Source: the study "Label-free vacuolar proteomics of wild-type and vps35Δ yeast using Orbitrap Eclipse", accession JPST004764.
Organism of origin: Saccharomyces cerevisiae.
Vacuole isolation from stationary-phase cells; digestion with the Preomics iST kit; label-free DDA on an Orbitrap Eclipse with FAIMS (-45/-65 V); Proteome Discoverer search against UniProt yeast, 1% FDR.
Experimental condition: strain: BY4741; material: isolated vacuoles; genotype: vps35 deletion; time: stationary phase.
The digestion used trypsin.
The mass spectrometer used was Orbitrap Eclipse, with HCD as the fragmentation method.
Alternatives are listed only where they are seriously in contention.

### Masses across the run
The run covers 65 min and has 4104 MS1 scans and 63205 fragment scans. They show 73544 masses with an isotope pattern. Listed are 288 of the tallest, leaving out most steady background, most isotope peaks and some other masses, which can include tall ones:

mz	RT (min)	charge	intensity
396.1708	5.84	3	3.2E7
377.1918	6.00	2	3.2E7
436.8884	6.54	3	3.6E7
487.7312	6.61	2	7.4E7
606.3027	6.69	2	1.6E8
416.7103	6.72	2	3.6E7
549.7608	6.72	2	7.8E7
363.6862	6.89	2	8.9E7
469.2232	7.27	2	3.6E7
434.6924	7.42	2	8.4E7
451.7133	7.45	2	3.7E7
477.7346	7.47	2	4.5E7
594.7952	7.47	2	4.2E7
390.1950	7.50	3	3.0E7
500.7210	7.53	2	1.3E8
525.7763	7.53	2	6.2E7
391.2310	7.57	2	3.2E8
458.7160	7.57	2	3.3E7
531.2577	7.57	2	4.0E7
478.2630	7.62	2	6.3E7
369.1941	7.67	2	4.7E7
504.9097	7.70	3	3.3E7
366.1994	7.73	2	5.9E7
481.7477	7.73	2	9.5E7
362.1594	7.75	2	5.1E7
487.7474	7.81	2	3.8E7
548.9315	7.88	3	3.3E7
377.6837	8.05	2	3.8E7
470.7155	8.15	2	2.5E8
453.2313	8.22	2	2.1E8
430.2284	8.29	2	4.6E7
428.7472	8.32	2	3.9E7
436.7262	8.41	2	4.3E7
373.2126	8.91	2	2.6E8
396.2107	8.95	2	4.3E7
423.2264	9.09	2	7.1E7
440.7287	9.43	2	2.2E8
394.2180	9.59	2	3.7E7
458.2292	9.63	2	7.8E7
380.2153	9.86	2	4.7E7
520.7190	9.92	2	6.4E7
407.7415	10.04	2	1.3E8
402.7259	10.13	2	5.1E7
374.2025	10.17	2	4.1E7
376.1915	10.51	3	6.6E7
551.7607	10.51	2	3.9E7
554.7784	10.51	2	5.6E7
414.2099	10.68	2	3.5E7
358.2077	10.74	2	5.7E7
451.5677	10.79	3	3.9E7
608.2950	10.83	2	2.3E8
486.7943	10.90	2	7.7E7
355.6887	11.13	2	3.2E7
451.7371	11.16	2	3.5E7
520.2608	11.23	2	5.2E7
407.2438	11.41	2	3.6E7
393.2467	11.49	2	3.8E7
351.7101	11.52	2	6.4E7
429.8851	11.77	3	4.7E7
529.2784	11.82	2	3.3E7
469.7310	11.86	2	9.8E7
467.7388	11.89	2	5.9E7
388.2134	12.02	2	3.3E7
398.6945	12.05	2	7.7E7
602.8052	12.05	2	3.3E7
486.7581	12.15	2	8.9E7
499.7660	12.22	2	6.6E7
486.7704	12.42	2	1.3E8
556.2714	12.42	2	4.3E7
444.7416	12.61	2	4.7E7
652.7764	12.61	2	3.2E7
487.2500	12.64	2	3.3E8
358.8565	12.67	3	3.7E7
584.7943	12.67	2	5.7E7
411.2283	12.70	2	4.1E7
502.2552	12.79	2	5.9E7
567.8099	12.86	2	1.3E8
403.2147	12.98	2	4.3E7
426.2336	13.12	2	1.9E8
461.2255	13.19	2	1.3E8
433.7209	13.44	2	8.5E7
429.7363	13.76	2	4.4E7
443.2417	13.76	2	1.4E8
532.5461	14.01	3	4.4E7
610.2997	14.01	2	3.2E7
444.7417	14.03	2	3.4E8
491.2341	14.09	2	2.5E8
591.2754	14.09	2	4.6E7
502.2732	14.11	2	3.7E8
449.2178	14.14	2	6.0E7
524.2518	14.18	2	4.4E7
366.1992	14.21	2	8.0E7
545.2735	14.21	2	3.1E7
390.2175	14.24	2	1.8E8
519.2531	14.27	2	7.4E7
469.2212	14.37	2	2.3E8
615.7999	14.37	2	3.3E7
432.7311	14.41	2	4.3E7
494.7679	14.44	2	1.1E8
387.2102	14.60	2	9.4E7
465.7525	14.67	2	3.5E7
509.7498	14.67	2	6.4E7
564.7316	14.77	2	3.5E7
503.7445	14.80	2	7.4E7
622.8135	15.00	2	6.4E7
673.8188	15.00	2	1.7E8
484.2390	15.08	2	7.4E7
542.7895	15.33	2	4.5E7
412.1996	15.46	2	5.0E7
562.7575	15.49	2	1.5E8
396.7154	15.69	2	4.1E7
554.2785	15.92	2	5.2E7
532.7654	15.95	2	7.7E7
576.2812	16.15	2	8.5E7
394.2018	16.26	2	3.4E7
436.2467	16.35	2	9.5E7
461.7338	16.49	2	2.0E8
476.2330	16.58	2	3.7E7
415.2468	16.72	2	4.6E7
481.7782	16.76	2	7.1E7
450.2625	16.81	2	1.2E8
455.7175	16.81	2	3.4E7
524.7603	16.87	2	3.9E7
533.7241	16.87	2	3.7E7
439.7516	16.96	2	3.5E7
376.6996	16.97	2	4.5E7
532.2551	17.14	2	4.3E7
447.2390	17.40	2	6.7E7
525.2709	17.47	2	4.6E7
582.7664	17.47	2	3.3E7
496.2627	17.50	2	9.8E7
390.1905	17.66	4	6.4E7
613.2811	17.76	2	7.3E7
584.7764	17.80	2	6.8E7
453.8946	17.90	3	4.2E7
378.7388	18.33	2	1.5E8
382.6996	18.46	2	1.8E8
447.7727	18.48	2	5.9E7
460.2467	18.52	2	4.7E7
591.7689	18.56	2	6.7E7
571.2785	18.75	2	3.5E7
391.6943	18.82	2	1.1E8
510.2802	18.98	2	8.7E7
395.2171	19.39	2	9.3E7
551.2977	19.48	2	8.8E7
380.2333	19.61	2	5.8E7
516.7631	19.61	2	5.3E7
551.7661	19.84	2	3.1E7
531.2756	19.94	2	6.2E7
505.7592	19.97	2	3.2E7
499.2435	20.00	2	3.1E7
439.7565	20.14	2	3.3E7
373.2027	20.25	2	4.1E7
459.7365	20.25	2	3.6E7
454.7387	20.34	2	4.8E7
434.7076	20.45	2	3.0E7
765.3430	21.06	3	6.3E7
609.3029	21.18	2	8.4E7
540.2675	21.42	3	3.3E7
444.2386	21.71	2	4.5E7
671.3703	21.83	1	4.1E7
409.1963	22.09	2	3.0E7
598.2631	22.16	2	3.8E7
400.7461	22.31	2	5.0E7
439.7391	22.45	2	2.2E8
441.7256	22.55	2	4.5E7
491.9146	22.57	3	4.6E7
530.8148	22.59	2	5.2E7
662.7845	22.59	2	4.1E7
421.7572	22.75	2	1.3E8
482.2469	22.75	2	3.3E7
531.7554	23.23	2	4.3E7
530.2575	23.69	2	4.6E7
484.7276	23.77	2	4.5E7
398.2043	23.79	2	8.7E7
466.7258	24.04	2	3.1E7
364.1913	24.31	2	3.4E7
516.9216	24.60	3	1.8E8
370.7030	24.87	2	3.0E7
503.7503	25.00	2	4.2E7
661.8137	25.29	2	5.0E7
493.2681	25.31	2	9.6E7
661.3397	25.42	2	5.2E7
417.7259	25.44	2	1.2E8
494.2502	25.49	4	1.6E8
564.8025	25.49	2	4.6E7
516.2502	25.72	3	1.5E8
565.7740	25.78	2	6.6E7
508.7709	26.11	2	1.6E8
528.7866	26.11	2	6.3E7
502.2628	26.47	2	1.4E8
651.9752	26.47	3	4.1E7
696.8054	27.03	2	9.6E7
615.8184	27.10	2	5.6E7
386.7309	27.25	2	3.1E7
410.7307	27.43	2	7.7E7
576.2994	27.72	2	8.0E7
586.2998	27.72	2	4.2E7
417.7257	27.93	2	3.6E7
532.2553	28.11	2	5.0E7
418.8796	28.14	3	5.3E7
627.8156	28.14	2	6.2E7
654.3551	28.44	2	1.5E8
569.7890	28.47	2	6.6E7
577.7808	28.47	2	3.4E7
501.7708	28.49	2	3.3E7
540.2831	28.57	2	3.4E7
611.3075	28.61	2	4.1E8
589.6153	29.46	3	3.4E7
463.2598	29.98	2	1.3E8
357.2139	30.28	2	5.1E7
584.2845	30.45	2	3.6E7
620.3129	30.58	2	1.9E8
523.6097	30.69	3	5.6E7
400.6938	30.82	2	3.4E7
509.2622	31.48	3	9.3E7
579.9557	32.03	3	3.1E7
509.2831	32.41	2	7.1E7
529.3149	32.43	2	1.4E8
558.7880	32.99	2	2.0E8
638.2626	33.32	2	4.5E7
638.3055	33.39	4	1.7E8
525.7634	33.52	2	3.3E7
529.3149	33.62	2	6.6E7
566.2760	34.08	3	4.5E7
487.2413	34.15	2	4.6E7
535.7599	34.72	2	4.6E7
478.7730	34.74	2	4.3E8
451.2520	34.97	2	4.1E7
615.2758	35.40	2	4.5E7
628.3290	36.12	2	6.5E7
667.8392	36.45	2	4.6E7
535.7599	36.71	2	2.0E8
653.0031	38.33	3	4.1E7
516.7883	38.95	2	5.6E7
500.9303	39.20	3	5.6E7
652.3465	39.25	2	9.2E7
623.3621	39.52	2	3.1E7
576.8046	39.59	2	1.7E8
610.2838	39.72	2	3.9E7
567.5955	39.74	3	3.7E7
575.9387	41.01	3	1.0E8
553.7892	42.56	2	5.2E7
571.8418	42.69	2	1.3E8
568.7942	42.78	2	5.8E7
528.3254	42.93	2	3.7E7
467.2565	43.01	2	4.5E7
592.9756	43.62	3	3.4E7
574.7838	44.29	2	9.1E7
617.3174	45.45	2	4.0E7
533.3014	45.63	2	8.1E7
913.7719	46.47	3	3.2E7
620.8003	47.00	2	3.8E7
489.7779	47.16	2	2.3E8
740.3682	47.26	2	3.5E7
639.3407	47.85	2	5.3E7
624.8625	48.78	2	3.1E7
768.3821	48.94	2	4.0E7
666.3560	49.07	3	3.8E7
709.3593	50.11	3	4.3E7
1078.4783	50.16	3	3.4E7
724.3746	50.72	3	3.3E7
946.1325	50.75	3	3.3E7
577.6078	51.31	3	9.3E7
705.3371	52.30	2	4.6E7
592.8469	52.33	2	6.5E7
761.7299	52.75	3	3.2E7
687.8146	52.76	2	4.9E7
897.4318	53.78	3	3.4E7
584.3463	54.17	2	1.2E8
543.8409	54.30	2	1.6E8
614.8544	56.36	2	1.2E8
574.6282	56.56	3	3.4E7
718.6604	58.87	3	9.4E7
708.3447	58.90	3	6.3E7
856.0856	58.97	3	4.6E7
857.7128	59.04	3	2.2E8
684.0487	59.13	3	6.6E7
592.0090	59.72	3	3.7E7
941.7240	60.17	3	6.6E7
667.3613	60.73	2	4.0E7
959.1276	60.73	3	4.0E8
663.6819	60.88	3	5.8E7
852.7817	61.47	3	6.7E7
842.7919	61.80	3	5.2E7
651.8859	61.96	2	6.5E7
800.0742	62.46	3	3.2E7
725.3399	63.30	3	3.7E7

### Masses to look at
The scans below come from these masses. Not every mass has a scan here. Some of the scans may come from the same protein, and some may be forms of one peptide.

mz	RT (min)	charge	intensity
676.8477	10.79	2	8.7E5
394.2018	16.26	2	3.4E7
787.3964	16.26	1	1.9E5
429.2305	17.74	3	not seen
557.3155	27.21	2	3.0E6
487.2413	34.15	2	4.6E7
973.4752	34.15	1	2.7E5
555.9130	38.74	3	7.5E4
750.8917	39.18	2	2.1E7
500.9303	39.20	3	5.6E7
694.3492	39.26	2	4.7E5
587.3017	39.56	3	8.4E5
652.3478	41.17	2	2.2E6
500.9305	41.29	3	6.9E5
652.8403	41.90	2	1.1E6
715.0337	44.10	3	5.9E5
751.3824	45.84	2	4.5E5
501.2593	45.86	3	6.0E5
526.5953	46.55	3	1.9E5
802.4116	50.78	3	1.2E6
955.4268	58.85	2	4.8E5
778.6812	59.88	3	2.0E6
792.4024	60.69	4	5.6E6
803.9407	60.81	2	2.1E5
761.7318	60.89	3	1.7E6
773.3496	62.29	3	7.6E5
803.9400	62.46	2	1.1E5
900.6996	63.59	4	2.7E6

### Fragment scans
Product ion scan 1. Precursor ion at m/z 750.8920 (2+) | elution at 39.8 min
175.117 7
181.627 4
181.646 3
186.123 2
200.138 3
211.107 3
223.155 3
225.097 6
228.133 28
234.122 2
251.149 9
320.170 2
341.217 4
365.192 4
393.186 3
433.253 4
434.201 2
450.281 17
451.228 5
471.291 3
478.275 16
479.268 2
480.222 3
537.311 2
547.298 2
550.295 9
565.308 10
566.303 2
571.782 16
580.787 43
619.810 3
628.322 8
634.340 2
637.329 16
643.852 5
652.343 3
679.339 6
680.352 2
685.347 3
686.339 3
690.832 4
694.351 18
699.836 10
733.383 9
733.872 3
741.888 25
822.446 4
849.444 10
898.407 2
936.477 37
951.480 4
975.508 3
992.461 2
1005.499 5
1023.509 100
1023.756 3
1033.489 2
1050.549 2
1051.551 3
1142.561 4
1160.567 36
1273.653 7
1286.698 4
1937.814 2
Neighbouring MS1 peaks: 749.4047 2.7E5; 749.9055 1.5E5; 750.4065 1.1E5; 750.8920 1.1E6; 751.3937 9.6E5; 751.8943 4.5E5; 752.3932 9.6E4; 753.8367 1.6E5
Best hit: INLHSSVAEVFER 0.99
Source protein: Carboxypeptidase S (CPS1, P27614)
Annotated peaks: 175.117: y1 | 451.228: y3 | 550.295: y4 | 679.339: y5 | 849.444: y7 | 936.477: y8 | 1023.509: y9 | 1160.567: y10 | 580.787: y10^2 | 1273.653: y11 | 637.329: y11^2 | 694.351: y12^2 | 228.133: b2 | 341.217: b3 | 478.275: b4 | 565.308: b5 | 652.343: b6 | 822.446: b8 | 951.480: b9 | 1050.549: b10 | 434.201: y3-NH3 | 1005.499: y9-H2O | 1142.561: y10-H2O | 571.782: y10-H2O^2 | 628.322: y11-H2O^2 | 685.347: y12-H2O^2 | 211.107: b2-NH3 | 547.298: b5-H2O | 200.138: a2 | 450.281: a4 | 537.311: a5 | 741.888: precursor-H2O^2 | 223.155: int LH-CO | 225.097: int HS | 251.149: int LH | 365.192: int NLH | 1051.551: b10+i

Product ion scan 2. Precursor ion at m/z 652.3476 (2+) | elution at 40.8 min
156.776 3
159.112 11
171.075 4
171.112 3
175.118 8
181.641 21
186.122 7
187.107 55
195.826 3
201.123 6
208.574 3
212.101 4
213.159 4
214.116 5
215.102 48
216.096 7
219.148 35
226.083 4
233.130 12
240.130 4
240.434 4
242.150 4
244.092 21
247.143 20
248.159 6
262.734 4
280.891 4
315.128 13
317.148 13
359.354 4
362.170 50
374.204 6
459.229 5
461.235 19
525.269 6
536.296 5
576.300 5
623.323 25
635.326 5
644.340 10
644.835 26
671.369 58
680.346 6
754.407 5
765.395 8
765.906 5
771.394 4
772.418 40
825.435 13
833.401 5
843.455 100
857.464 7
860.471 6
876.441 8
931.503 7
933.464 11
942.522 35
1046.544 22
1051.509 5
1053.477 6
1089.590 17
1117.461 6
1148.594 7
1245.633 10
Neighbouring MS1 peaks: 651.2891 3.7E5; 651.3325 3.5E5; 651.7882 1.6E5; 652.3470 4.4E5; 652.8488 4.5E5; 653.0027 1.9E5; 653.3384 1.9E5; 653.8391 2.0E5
Best hit: DVFVATPINAEK 0.99
Source protein: Carboxypeptidase S (CPS1, P27614)
Annotated peaks: 671.369: y6 | 772.418: y7 | 942.522: y9 | 1089.590: y10 | 215.102: b2 | 362.170: b3 | 461.235: b4 | 843.455: b8 | 754.407: y7-H2O | 536.296: y10-H2O^2 | 187.107: a2 | 171.112: int VA | 219.148: int VF-CO | 247.143: int VF | 315.128: int NAE | 525.269: int PINAE

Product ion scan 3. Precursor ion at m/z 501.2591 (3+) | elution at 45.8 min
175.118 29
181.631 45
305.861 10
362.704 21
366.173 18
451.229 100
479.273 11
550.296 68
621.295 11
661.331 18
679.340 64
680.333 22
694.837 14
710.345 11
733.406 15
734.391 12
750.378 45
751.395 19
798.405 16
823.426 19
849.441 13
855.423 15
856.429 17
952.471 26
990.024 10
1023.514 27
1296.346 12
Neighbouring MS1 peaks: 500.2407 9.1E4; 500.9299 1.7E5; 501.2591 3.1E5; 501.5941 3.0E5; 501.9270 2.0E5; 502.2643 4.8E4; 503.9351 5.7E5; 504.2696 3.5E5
Against scan 1, this peptide measures about 0.99 Da heavier. Shared peaks include scan 1's y1, y3, y4, y5, y7 and y9. Shifted by that mass, divided by the ion's charge: scan 1's b8 to 823.426, b9 to 952.471, y12^2 to 694.837.
Best hit: IN[Deamidated]LHSSVAEVFER 0.95
Source protein: Carboxypeptidase S (CPS1, P27614)
Annotated peaks: 175.118: y1 | 451.229: y3 | 550.296: y4 | 679.340: y5 | 750.378: y6 | 849.441: y7 | 1023.514: y9 | 694.837: y12^2 | 823.426: b8 | 952.471: b9 | 661.331: y5-H2O | 734.391: b7-H2O | 366.173: int N[Deamidated]LH

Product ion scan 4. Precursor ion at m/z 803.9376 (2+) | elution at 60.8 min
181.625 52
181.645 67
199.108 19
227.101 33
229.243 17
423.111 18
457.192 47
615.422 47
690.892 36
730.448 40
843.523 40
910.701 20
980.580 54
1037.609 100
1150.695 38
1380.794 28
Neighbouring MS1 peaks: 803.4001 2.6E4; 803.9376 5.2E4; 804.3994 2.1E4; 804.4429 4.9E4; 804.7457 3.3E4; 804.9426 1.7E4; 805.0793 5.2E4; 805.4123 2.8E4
Best hit: PETELGHIDITLLR 0.90
Source protein: Carboxypeptidase S (CPS1, P27614)
Annotated peaks: 615.422: y5 | 730.448: y6 | 843.523: y7 | 980.580: y8 | 1037.609: y9 | 1150.695: y10 | 1380.794: y12 | 690.892: y12^2 | 227.101: b2 | 457.192: b4 | 199.108: a2

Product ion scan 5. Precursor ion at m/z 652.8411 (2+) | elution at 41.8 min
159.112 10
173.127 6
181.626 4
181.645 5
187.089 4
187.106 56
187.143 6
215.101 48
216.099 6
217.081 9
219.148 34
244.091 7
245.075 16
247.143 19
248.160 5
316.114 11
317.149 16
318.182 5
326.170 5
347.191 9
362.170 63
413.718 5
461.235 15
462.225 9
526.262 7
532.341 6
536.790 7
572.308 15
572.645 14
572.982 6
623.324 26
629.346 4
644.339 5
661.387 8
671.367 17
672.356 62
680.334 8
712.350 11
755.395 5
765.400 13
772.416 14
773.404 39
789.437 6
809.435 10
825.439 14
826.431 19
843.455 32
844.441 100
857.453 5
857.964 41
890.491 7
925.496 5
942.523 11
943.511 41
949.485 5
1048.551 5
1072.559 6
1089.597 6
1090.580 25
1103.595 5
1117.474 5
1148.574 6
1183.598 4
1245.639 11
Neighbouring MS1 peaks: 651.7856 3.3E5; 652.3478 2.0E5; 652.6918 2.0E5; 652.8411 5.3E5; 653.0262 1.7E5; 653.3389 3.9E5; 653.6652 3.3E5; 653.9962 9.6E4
Relative to scan 2, this peptide measures about 0.99 Da heavier. Recurring here: that scan's b2, b3, b4 and b8. Shifted by that mass: that scan's y6 to 672.356, y7 to 773.404, y9 to 943.511, y10 to 1090.580.
Best hit: DVFVATPIN[Deamidated]AEK 0.95
Source protein: Carboxypeptidase S (CPS1, P27614)
Annotated peaks: 347.191: y3 | 462.225: y4 | 672.356: y6 | 773.404: y7 | 844.441: y8 | 943.511: y9 | 1090.580: y10 | 215.101: b2 | 362.170: b3 | 461.235: b4 | 843.455: b8 | 755.395: y7-H2O | 826.431: y8-H2O | 413.718: y8-H2O^2 | 925.496: y9-H2O | 1072.559: y10-H2O | 536.790: y10-H2O^2 | 825.439: b8-H2O | 187.106: a2 | 644.339: precursor-NH3^2 | 219.148: int VF-CO | 247.143: int VF | 316.114: int N[Deamidated]AE | 318.182: int FVA | 326.170: int PIN[Deamidated]

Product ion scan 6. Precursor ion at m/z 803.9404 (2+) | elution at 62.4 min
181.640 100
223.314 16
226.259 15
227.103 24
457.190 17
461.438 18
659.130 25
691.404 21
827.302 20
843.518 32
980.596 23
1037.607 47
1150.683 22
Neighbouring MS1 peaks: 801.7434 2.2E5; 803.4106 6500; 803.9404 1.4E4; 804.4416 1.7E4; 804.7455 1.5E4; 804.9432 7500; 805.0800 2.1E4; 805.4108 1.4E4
Same precursor as scan 4, but 2 min later. The peaks in common include that scan's b2, b4, y7, y8, y9 and y10.
Best hit: PETELGHIDITLLR 0.90
Source protein: Carboxypeptidase S (CPS1, P27614)
Annotated peaks: 843.518: y7 | 980.596: y8 | 1037.607: y9 | 1150.683: y10 | 227.103: b2 | 457.190: b4

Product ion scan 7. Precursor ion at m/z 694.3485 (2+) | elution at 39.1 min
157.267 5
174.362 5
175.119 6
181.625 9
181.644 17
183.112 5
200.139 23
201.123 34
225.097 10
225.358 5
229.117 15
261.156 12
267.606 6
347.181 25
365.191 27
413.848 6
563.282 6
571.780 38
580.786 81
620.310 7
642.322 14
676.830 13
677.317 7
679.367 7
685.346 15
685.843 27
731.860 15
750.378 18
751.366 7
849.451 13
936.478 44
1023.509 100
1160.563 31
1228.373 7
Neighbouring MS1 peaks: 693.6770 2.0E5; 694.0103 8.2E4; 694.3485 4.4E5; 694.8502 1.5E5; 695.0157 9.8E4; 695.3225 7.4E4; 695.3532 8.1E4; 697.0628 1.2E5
Relative to scan 1, the neutral mass is about 113.09 Da lighter. Shared peaks include scan 1's y1, y7, y8, y9, y10 and y10^2. Moved by the same mass: scan 1's b4 to 365.191 (b3 here).
Best hit: NLHSSVAEVFER 0.99
Source protein: Carboxypeptidase S (CPS1, P27614)
Annotated peaks: 175.119: y1 | 750.378: y6 | 849.451: y7 | 936.478: y8 | 1023.509: y9 | 1160.563: y10 | 580.786: y10^2 | 365.191: b3 | 571.780: y10-H2O^2 | 347.181: b3-H2O | 620.310: b6-H2O | 200.139: a2 | 685.346: precursor-H2O^2 | 685.843: precursor-NH3^2 | 201.123: int EV-CO | 225.097: int HS | 229.117: int EV

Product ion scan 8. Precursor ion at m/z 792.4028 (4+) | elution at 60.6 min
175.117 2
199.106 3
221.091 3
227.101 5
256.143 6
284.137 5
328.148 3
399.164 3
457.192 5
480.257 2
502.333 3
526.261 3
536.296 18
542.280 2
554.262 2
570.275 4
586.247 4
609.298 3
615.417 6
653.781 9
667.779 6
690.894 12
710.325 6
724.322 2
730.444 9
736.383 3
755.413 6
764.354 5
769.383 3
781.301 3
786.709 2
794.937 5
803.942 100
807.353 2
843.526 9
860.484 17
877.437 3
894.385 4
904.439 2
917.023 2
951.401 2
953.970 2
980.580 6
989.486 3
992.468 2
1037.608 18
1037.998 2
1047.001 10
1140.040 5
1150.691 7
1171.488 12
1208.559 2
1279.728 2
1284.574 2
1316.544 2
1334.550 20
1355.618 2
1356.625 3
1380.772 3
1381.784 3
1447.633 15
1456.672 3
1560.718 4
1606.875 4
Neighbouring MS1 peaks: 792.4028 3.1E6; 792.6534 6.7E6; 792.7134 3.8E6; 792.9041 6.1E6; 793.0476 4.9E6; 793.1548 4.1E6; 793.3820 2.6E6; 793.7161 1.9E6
Relative to scan 6, this peptide measures about 1559.72 Da heavier. Shared peaks include that scan's y7, y8, y9 and y10.
Best hit: YGYGLSKN[Deamidated]GDDYIIPETELGHIDITLLR 0.90
Source protein: Carboxypeptidase S (CPS1, P27614)
Annotated peaks: 175.117: y1 | 502.333: y4 | 615.417: y5 | 730.444: y6 | 843.526: y7 | 980.580: y8 | 1037.608: y9 | 1150.691: y10 | 1279.728: y11 | 1380.772: y12 | 690.894: y12^2 | 755.413: y13^2 | 1606.875: y14 | 803.942: y14^2 | 536.296: y14^3 | 860.484: y15^2 | 917.023: y16^2 | 221.091: b2 | 554.262: b5 | 769.383: b7 | 1171.488: b11 | 586.247: b11^2 | 1334.550: b12 | 667.779: b12^2 | 1447.633: b13 | 724.322: b13^2 | 1560.718: b14 | 794.937: y14-H2O^2 | 1316.544: b12-H2O | 526.261: a5 | 199.106: int PE-CO | 227.101: int PE | 328.148: int PET | 457.192: int PETE | 570.275: int PETEL | 1381.784: y12+i

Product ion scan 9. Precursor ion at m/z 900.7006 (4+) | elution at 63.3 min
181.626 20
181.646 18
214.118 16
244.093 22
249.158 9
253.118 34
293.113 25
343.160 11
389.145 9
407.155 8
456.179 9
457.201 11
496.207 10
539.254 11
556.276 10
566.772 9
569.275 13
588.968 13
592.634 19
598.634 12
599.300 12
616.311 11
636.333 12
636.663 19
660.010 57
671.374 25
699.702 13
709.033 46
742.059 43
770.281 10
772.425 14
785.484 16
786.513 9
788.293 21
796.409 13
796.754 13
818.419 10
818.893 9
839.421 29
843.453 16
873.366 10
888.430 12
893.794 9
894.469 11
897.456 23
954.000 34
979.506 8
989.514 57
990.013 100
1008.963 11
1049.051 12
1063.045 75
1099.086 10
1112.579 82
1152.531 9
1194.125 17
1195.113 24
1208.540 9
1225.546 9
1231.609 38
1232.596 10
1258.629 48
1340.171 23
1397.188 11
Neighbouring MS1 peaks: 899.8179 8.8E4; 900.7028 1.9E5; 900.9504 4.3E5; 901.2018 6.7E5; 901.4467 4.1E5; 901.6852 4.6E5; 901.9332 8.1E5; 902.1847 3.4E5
Best hit: TLHSVNEHVDVPGHLSAIAFVYEYIVNVNEYA 0.90
Source protein: Carboxypeptidase S (CPS1, P27614)
Annotated peaks: 253.118: y2 | 496.207: y4 | 566.772: b10^2 | 1231.609: b11 | 616.311: b11^2 | 818.419: b15^2 | 897.456: b17^2 | 598.634: b17^3 | 954.000: b18^2 | 636.333: b18^3 | 989.514: b19^2 | 660.010: b19^3 | 1063.045: b20^2 | 709.033: b20^3 | 1112.579: b21^2 | 742.059: b21^3 | 1194.125: b22^2 | 796.409: b22^3 | 1258.629: b23^2 | 839.421: b23^3 | 1340.171: b24^2 | 893.794: b24^3 | 888.430: b17-H2O^2 | 214.118: int VN | 244.093: int NE | 293.113: int YE | 343.160: int VNE | 389.145: int NEY-H2O | 407.155: int NEY | 456.179: int YEY | 539.254: int FVYE | 636.663: b18^3+i | 990.013: b19^2+i

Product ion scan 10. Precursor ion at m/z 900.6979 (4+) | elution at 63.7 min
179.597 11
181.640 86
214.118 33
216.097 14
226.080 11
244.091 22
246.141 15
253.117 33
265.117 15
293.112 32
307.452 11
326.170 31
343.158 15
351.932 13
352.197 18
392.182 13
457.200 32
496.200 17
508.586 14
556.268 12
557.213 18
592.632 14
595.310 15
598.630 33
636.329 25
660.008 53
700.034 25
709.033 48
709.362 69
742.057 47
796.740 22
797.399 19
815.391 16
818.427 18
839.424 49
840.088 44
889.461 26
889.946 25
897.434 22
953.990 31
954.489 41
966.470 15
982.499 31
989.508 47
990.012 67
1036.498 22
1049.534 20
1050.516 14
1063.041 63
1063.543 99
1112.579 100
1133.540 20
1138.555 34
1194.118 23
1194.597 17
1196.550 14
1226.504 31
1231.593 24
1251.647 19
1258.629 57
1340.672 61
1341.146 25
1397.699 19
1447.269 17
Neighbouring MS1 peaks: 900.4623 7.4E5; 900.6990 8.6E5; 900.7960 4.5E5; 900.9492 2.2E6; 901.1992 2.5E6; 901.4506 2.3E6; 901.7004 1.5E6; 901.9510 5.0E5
The same precursor as scan 9 and at about the same time. The peaks in common include scan 9's b20^3, b21^2, b21^3, b22^2, b23^2, b23^3, y2 and y4.
Best hit: TLHSVNEHVDVPGHLSAIAFVYEYIVNVNEYA 0.90
Source protein: Carboxypeptidase S (CPS1, P27614)
Annotated peaks: 253.117: y2 | 496.200: y4 | 352.197: b3 | 1231.593: b11 | 818.427: b15^2 | 897.434: b17^2 | 598.630: b17^3 | 953.990: b18^2 | 636.329: b18^3 | 989.508: b19^2 | 660.008: b19^3 | 1063.041: b20^2 | 709.033: b20^3 | 1112.579: b21^2 | 742.057: b21^3 | 1194.118: b22^2 | 1258.629: b23^2 | 839.424: b23^3 | 1196.550: y10-NH3 | 343.158: int VNE | 392.182: int VYE | 457.200: int NVNE | 709.362: b20^3+i | 954.489: b18^2+i | 990.012: b19^2+i | 1063.543: b20^2+i

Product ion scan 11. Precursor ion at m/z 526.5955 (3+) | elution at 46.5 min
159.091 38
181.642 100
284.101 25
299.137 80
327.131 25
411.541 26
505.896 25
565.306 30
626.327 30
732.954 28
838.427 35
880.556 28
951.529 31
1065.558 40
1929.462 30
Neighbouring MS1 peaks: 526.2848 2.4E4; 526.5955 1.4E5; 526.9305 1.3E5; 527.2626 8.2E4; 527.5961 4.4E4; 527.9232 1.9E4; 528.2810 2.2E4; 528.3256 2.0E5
Best hit: YYWNLSK[Carboxymethyl]NIYR 0.75
Source protein: Carboxypeptidase S (CPS1, P27614), if the peptide is right
Annotated peaks: 565.306: y4 | 838.427: y6 | 951.529: y7 | 1065.558: y8 | 626.327: y9^2 | 327.131: b2 | 299.137: a2 | 159.091: imm. W

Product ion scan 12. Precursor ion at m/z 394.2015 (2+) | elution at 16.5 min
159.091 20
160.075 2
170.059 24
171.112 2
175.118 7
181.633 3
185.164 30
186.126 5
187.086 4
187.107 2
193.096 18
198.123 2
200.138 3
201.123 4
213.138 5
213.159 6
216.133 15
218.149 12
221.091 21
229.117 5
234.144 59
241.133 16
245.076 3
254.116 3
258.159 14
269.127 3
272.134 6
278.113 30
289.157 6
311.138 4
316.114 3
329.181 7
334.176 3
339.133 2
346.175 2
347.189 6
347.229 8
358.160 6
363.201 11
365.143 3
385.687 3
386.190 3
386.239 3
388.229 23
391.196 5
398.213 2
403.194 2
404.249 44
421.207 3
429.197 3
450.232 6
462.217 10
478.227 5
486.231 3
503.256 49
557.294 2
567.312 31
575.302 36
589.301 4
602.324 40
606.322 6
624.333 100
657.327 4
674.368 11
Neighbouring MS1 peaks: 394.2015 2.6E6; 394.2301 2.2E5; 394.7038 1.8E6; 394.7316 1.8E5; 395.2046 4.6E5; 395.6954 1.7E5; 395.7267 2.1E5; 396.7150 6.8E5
Best hit: YGYGLSK 0.99
Source protein: Carboxypeptidase S (CPS1, P27614)
Annotated peaks: 234.144: y2 | 347.229: y3 | 404.249: y4 | 567.312: y5 | 624.333: y6 | 221.091: b2 | 216.133: y2-H2O | 386.239: y4-H2O | 606.322: y6-H2O | 193.096: a2 | 385.687: precursor-NH3^2 | 278.113: int GYG | 334.176: int YGL | 391.196: int GYGL | 421.207: int YGLS

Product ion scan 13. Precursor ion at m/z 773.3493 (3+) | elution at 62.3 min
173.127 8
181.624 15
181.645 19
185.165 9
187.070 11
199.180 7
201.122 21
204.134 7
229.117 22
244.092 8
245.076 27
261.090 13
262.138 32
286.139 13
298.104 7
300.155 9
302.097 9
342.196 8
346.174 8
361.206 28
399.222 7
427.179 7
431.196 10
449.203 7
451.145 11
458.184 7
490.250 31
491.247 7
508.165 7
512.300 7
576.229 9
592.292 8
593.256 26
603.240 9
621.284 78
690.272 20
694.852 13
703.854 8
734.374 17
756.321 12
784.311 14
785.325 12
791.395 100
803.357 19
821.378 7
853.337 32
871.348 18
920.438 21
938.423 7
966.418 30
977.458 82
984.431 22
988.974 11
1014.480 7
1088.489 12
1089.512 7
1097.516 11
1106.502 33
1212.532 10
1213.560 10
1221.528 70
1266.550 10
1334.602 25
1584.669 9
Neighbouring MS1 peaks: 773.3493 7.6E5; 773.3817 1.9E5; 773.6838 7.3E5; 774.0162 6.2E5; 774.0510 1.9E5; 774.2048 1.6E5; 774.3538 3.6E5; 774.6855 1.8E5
Best hit: YGDDGIYSIIDEGEGIMEVDK 0.99
Source protein: Carboxypeptidase S (CPS1, P27614)
Annotated peaks: 262.138: y2 | 361.206: y3 | 490.250: y4 | 621.284: y5 | 734.374: y6 | 791.395: y7 | 920.438: y8 | 977.458: y9 | 1106.502: y10 | 1221.528: y11 | 1334.602: y12 | 451.145: b4 | 508.165: b5 | 784.311: b7 | 871.348: b8 | 984.431: b9 | 1097.516: b10 | 1212.532: b11 | 1584.669: b15 | 1088.489: y10-H2O | 603.240: b6-H2O | 853.337: b8-H2O | 966.418: b9-H2O | 756.321: a7 | 173.127: int SI-CO | 187.070: int EG | 201.122: int SI | 229.117: int ID | 244.092: int GEG | 245.076: int DE | 261.090: int ME | 286.139: int DGI | 300.155: int EGI | 302.097: int DEG | 431.196: int EGIM | 449.203: int DGIY

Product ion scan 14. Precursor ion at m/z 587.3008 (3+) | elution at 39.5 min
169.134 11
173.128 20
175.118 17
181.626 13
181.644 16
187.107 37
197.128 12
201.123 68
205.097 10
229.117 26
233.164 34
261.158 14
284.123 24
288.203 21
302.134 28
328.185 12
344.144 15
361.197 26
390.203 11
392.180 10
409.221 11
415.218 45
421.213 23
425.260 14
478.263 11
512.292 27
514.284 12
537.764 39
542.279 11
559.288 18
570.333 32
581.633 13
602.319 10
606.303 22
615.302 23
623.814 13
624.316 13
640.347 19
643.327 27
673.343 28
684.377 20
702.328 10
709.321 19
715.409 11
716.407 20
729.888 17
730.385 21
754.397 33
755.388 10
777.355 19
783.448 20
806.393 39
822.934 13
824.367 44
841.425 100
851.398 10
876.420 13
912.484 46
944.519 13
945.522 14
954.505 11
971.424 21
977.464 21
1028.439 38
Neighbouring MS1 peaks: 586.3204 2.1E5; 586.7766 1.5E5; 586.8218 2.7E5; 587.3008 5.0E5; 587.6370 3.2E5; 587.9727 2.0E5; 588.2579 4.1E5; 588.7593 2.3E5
Best hit: DK[Carboxymethyl]LVEYISNQSHLR 0.75
Source protein: Carboxypeptidase S (CPS1, P27614), if the peptide is right
Annotated peaks: 175.118: y1 | 288.203: y2 | 425.260: y3 | 512.292: y4 | 640.347: y5 | 754.397: y6 | 841.425: y7 | 421.213: y7^2 | 954.505: y8 | 559.288: y9^2 | 623.814: y10^2 | 673.343: y11^2 | 729.888: y12^2 | 822.934: y13^2 | 302.134: b2 | 415.218: b3 | 514.284: b4 | 643.327: b5 | 806.393: b6 | 615.302: y10-NH3^2 | 284.123: b2-H2O | 581.633: precursor-NH3^3 | 392.180: int VEY | 624.316: y10^2+i | 730.385: y12^2+i

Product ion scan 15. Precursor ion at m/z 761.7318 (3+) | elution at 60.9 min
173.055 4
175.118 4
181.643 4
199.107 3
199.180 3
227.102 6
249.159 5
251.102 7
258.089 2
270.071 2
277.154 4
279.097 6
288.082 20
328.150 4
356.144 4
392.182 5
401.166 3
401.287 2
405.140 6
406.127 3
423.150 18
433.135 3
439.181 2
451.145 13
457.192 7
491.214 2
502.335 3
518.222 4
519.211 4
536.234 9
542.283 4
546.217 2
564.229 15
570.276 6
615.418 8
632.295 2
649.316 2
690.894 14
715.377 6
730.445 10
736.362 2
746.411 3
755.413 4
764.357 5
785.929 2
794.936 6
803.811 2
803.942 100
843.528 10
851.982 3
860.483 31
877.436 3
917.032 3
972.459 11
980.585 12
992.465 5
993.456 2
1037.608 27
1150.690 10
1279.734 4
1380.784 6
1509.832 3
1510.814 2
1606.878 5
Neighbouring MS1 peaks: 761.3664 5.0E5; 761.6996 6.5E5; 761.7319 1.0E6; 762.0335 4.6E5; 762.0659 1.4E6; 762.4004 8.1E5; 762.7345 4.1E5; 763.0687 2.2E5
Relative to scan 6, the neutral mass is about 676.31 Da heavier. The peaks in common include that scan's y7, y8, y9 and y10.
Best hit: GDDYIIPETELGHIDITLLR 0.99
Source protein: Carboxypeptidase S (CPS1, P27614)
Annotated peaks: 175.118: y1 | 401.287: y3 | 502.335: y4 | 615.418: y5 | 730.445: y6 | 843.528: y7 | 980.585: y8 | 1037.608: y9 | 1150.690: y10 | 1279.734: y11 | 1380.784: y12 | 690.894: y12^2 | 1509.832: y13 | 755.413: y13^2 | 1606.878: y14 | 803.942: y14^2 | 860.483: y15^2 | 917.032: y16^2 | 173.055: b2 | 288.082: b3 | 451.145: b4 | 564.229: b5 | 746.411: y13-H2O^2 | 794.936: y14-H2O^2 | 270.071: b3-H2O | 433.135: b4-H2O | 546.217: b5-H2O | 423.150: a4 | 536.234: a5 | 199.107: int PE-CO | 227.102: int PE | 249.159: int YI-CO | 251.102: int DY-CO | 277.154: int YI | 279.097: int DY | 328.150: int PET | 392.182: int DYI | 457.192: int PETE | 570.276: int PETEL

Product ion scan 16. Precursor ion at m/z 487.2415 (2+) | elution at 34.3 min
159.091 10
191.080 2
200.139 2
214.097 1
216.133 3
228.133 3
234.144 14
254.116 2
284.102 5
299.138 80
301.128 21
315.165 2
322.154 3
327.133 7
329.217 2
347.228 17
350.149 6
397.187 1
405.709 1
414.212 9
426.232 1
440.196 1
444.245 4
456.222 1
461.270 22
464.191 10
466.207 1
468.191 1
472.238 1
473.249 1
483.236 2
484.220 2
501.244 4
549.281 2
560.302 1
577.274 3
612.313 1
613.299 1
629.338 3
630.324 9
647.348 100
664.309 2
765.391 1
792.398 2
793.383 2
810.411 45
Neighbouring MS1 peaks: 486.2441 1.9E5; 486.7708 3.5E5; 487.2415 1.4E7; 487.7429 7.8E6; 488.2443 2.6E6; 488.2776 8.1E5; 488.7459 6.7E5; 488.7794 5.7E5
Best hit: YYWNLSK 0.99
Source protein: Carboxypeptidase S (CPS1, P27614)
Annotated peaks: 234.144: y2 | 347.228: y3 | 461.270: y4 | 647.348: y5 | 810.411: y6 | 405.709: y6^2 | 327.133: b2 | 216.133: y2-H2O | 329.217: y3-H2O | 444.245: y4-NH3 | 629.338: y5-H2O | 630.324: y5-NH3 | 792.398: y6-H2O | 793.383: y6-NH3 | 299.138: a2 | 200.139: int NL-CO | 228.133: int NL | 301.128: int WN | 315.165: int NLS | 322.154: int YW-CO | 350.149: int YW | 414.212: int WNL | 464.191: int YWN | 501.244: int WNLS | 577.274: int YWNL | 159.091: imm. W

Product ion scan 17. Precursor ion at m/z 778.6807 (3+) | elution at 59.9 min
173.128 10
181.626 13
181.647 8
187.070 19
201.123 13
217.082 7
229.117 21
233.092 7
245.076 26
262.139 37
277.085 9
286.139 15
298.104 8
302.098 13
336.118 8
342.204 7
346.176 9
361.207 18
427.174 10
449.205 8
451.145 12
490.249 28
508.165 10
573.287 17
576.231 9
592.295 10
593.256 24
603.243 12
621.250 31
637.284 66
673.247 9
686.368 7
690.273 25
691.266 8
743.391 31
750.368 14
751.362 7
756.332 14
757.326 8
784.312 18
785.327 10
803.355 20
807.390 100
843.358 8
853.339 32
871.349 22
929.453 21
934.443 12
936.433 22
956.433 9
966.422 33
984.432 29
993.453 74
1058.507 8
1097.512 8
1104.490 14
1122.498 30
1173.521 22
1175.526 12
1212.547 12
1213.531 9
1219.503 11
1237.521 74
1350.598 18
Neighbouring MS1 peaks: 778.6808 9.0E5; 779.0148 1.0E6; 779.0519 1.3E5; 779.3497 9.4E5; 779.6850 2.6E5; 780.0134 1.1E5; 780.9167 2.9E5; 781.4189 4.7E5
Compared with scan 13, this peptide measures about 15.99 Da heavier. Recurring here: that scan's b7, b8, b9, b10, b11, y2, y3 and y4. Shifted by that mass: that scan's y5 to 637.284, y6 to 750.368, y7 to 807.390, y8 to 936.433, y9 to 993.453.
Best hit: YGDDGIYSIIDEGEGIM[Oxidation]EVDK 0.99
Source protein: Carboxypeptidase S (CPS1, P27614)
Annotated peaks: 262.139: y2 | 361.207: y3 | 490.249: y4 | 637.284: y5 | 750.368: y6 | 807.390: y7 | 936.433: y8 | 993.453: y9 | 1122.498: y10 | 1237.521: y11 | 1350.598: y12 | 336.118: b3 | 451.145: b4 | 508.165: b5 | 621.250: b6 | 784.312: b7 | 871.349: b8 | 984.432: b9 | 1097.512: b10 | 1212.547: b11 | 573.287: y5-CH4SO | 686.368: y6-CH4SO | 743.391: y7-CH4SO | 929.453: y9-CH4SO | 1104.490: y10-H2O | 1173.521: y11-CH4SO | 1219.503: y11-H2O | 603.243: b6-H2O | 853.339: b8-H2O | 966.422: b9-H2O | 593.256: a6 | 956.433: a9 | 173.128: int SI-CO | 187.070: int EG | 201.123: int SI | 217.082: int DE-CO | 229.117: int ID | 245.076: int DE | 277.085: int M[Oxidation]E | 286.139: int DGI | 302.098: int DEG | 342.204: int IID | 449.205: int DGIY

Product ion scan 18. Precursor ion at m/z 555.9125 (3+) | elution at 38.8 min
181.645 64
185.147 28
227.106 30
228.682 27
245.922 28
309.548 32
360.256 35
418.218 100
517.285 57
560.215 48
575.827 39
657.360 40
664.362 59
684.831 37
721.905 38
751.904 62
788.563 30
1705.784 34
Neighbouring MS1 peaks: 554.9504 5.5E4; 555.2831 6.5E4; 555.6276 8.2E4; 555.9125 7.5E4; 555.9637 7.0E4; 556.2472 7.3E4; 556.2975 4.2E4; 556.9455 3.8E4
Best hit: SGHYDPETDFVWGR 0.90
Source protein: Carboxypeptidase S (CPS1, P27614)
Annotated peaks: 418.218: y3 | 517.285: y4 | 664.362: y5 | 560.215: b5

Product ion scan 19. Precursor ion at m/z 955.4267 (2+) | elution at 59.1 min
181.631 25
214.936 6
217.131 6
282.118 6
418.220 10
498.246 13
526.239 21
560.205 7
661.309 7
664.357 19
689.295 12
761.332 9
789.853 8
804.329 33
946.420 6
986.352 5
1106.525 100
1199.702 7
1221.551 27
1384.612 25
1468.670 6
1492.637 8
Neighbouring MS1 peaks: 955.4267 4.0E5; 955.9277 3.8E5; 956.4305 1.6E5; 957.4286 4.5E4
Against scan 18, the neutral mass is about 244.12 Da heavier. Shared peaks include scan 18's y3 and y5. Moved by the same mass: that scan's b5 to 804.329 (b7 here).
Best hit: PFSGHYDPETDFVWGR 0.90
Source protein: Carboxypeptidase S (CPS1, P27614)
Annotated peaks: 418.220: y3 | 664.357: y5 | 1106.525: y9 | 1221.551: y10 | 1384.612: y11 | 761.332: y12^2 | 789.853: y13^2 | 526.239: b5 | 689.295: b6 | 804.329: b7 | 1492.637: b13 | 217.131: a2 | 498.246: a5 | 661.309: a6 | 946.420: precursor-H2O^2 | 282.118: int SGH

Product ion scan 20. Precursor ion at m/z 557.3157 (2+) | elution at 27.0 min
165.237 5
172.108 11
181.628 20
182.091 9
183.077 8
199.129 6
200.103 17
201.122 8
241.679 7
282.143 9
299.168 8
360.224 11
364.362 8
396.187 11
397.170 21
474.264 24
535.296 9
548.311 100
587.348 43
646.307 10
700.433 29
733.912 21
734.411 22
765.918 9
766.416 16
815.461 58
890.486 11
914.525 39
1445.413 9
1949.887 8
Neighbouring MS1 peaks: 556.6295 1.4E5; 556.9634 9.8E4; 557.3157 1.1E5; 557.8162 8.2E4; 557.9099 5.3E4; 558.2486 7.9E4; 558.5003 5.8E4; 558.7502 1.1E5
Best hit: QAVDIINGGVK 0.99
Source protein: Carboxypeptidase S (CPS1, P27614)
Annotated peaks: 360.224: y4 | 474.264: y5 | 587.348: y6 | 700.433: y7 | 815.461: y8 | 914.525: y9 | 200.103: b2 | 299.168: b3 | 182.091: b2-H2O | 183.077: b2-NH3 | 282.143: b3-NH3 | 396.187: b4-H2O | 397.170: b4-NH3 | 172.108: a2 | 548.311: precursor-H2O^2

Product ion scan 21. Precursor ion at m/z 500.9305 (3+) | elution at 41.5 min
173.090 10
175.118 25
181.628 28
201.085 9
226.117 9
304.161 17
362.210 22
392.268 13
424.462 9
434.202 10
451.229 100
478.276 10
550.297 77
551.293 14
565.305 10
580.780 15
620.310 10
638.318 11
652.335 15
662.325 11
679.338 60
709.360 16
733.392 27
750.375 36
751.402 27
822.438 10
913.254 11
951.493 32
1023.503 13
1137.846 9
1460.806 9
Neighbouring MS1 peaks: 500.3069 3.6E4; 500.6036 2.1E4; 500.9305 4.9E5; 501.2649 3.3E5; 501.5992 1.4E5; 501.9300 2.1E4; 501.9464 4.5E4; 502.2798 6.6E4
The same neutral mass as scan 1, at another charge, but 2 min later. The peaks in common include scan 1's b8, b9, y1, y3, y4, y5, y9 and y10^2.
Best hit: INLHSSVAEVFER 0.99
Source protein: Carboxypeptidase S (CPS1, P27614)
Annotated peaks: 175.118: y1 | 304.161: y2 | 451.229: y3 | 226.117: y3^2 | 550.297: y4 | 679.338: y5 | 750.375: y6 | 1023.503: y9 | 580.780: y10^2 | 478.276: b4 | 565.305: b5 | 652.335: b6 | 751.402: b7 | 822.438: b8 | 951.493: b9 | 434.202: y3-NH3 | 662.325: y5-NH3 | 733.392: b7-H2O | 173.090: int AE-CO | 201.085: int AE

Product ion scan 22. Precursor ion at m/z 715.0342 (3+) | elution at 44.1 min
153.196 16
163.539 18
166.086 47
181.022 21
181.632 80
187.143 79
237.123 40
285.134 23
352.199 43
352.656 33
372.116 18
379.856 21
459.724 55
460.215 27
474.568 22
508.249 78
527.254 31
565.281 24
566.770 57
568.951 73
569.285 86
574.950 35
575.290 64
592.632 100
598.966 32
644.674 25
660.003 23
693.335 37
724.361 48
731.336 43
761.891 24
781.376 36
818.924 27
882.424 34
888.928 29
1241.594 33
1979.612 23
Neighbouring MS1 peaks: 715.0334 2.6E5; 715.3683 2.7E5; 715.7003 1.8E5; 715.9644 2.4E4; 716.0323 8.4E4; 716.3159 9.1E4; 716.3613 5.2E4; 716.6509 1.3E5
Best hit: TLHSVNEHVDVPGHLSAIAF 0.90
Source protein: Carboxypeptidase S (CPS1, P27614)
Annotated peaks: 166.086: y1 | 237.123: y2 | 352.199: b3 | 781.376: b7 | 459.724: b8^2 | 566.770: b10^2 | 693.335: b13^2 | 888.928: b17-NH3^2 | 187.143: a2

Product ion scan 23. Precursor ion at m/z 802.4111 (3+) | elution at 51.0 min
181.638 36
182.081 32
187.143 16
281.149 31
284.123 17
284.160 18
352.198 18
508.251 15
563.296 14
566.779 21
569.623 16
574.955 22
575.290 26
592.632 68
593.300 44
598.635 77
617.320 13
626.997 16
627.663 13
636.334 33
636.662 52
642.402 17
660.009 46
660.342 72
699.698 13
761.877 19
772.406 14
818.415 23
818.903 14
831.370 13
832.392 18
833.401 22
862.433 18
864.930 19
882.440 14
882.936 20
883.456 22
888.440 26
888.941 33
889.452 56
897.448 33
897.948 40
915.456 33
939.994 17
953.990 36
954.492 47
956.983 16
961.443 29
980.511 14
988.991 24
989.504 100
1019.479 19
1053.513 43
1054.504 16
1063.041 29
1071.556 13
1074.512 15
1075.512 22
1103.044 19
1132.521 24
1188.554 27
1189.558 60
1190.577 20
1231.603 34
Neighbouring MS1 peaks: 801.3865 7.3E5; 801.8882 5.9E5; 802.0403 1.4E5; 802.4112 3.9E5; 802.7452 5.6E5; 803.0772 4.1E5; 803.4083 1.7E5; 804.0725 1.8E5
Compared with scan 10, the neutral mass is about 1194.55 Da lighter. Shared peaks include scan 10's b3, b11, b15^2, b17^2, b18^2, b19^2 and b20^2.
Best hit: TLHSVNEHVDVPGHLSAIAFVY 0.90
Source protein: Carboxypeptidase S (CPS1, P27614)
Annotated peaks: 182.081: y1 | 281.149: y2 | 352.198: b3 | 1231.603: b11 | 761.877: b14^2 | 818.415: b15^2 | 897.448: b17^2 | 953.990: b18^2 | 989.504: b19^2 | 1063.041: b20^2 | 888.440: b17-H2O^2 | 888.941: b17-NH3^2 | 980.511: b19-H2O^2 | 187.143: a2 | 563.296: int PGHLSA | 897.948: b17^2+i | 954.492: b18^2+i

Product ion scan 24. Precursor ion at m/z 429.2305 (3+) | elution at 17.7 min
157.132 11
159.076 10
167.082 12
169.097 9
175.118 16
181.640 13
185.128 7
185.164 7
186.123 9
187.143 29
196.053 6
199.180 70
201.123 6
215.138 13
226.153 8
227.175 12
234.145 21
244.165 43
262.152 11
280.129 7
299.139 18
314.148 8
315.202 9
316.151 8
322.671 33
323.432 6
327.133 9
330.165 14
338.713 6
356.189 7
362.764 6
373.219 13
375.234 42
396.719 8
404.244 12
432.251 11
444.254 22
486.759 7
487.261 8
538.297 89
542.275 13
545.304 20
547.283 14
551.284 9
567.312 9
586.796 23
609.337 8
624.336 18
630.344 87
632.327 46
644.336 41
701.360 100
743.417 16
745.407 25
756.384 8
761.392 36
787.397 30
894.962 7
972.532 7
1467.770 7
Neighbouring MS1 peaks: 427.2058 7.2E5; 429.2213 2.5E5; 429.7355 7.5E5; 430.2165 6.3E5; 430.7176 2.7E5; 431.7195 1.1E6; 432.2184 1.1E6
Compared with scan 12, the neutral mass is about 498.28 Da heavier. Shared peaks include that scan's y2, y4, y5 and y6.
Best hit: IAEK[Carbamidomethyl]YGYGLSK 0.90
Source protein: Carboxypeptidase S (CPS1, P27614)
Annotated peaks: 234.145: y2 | 404.244: y4 | 567.312: y5 | 624.336: y6 | 787.397: y7 | 972.532: y8 | 486.759: y8^2 | 551.284: y9^2 | 586.796: y10^2 | 185.128: b2 | 542.275: y9-H2O^2 | 644.336: b5-H2O | 322.671: b5-H2O^2 | 701.360: b6-H2O | 157.132: a2 | 487.261: y8^2+i

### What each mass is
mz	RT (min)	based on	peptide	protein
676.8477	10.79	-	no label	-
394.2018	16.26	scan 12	YGYGLSK	CPS1
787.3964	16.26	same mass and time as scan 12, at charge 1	YGYGLSK	CPS1
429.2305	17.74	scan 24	IAEK[Carbamidomethyl]YGYGLSK	CPS1
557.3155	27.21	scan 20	QAVDIINGGVK	CPS1
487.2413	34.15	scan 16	YYWNLSK	CPS1
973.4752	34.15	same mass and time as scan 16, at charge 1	YYWNLSK	CPS1
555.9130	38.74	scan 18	SGHYDPETDFVWGR	CPS1
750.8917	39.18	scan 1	INLHSSVAEVFER	CPS1
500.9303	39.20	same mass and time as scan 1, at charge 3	INLHSSVAEVFER	CPS1
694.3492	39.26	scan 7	NLHSSVAEVFER	CPS1
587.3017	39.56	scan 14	DK[Carboxymethyl]LVEYISNQSHLR (uncertain)	CPS1, if the peptide is right
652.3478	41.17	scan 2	DVFVATPINAEK	CPS1
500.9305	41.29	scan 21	INLHSSVAEVFER	CPS1
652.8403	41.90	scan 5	DVFVATPIN[Deamidated]AEK	CPS1
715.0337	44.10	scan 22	TLHSVNEHVDVPGHLSAIAF	CPS1
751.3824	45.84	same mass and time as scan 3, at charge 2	IN[Deamidated]LHSSVAEVFER	CPS1
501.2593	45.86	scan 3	IN[Deamidated]LHSSVAEVFER	CPS1
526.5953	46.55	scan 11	YYWNLSK[Carboxymethyl]NIYR (uncertain)	CPS1, if the peptide is right
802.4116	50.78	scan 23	TLHSVNEHVDVPGHLSAIAFVY	CPS1
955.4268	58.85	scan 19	PFSGHYDPETDFVWGR	CPS1
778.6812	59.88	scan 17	YGDDGIYSIIDEGEGIM[Oxidation]EVDK	CPS1
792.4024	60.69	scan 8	YGYGLSKN[Deamidated]GDDYIIPETELGHIDITLLR	CPS1
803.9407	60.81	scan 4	PETELGHIDITLLR	CPS1
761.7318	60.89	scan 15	GDDYIIPETELGHIDITLLR	CPS1
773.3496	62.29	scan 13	YGDDGIYSIIDEGEGIMEVDK	CPS1
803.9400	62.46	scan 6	PETELGHIDITLLR	CPS1
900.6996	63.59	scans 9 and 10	TLHSVNEHVDVPGHLSAIAFVYEYIVNVNEYA	CPS1

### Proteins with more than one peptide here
- Scans 1, 2, 3, 4, 5, 6, 7, 8, 9, 10, 12, 13, 15, 16, 17, 18, 19, 20, 21, 22, 23 and 24: 16 peptides of Carboxypeptidase S (CPS1, P27614). These scans cover residues 186-201, 258-290, 393-403, 419-431, 439-470, 522-528 and 545-576 of its 576 residues. Scans 11 and 14 may belong here too.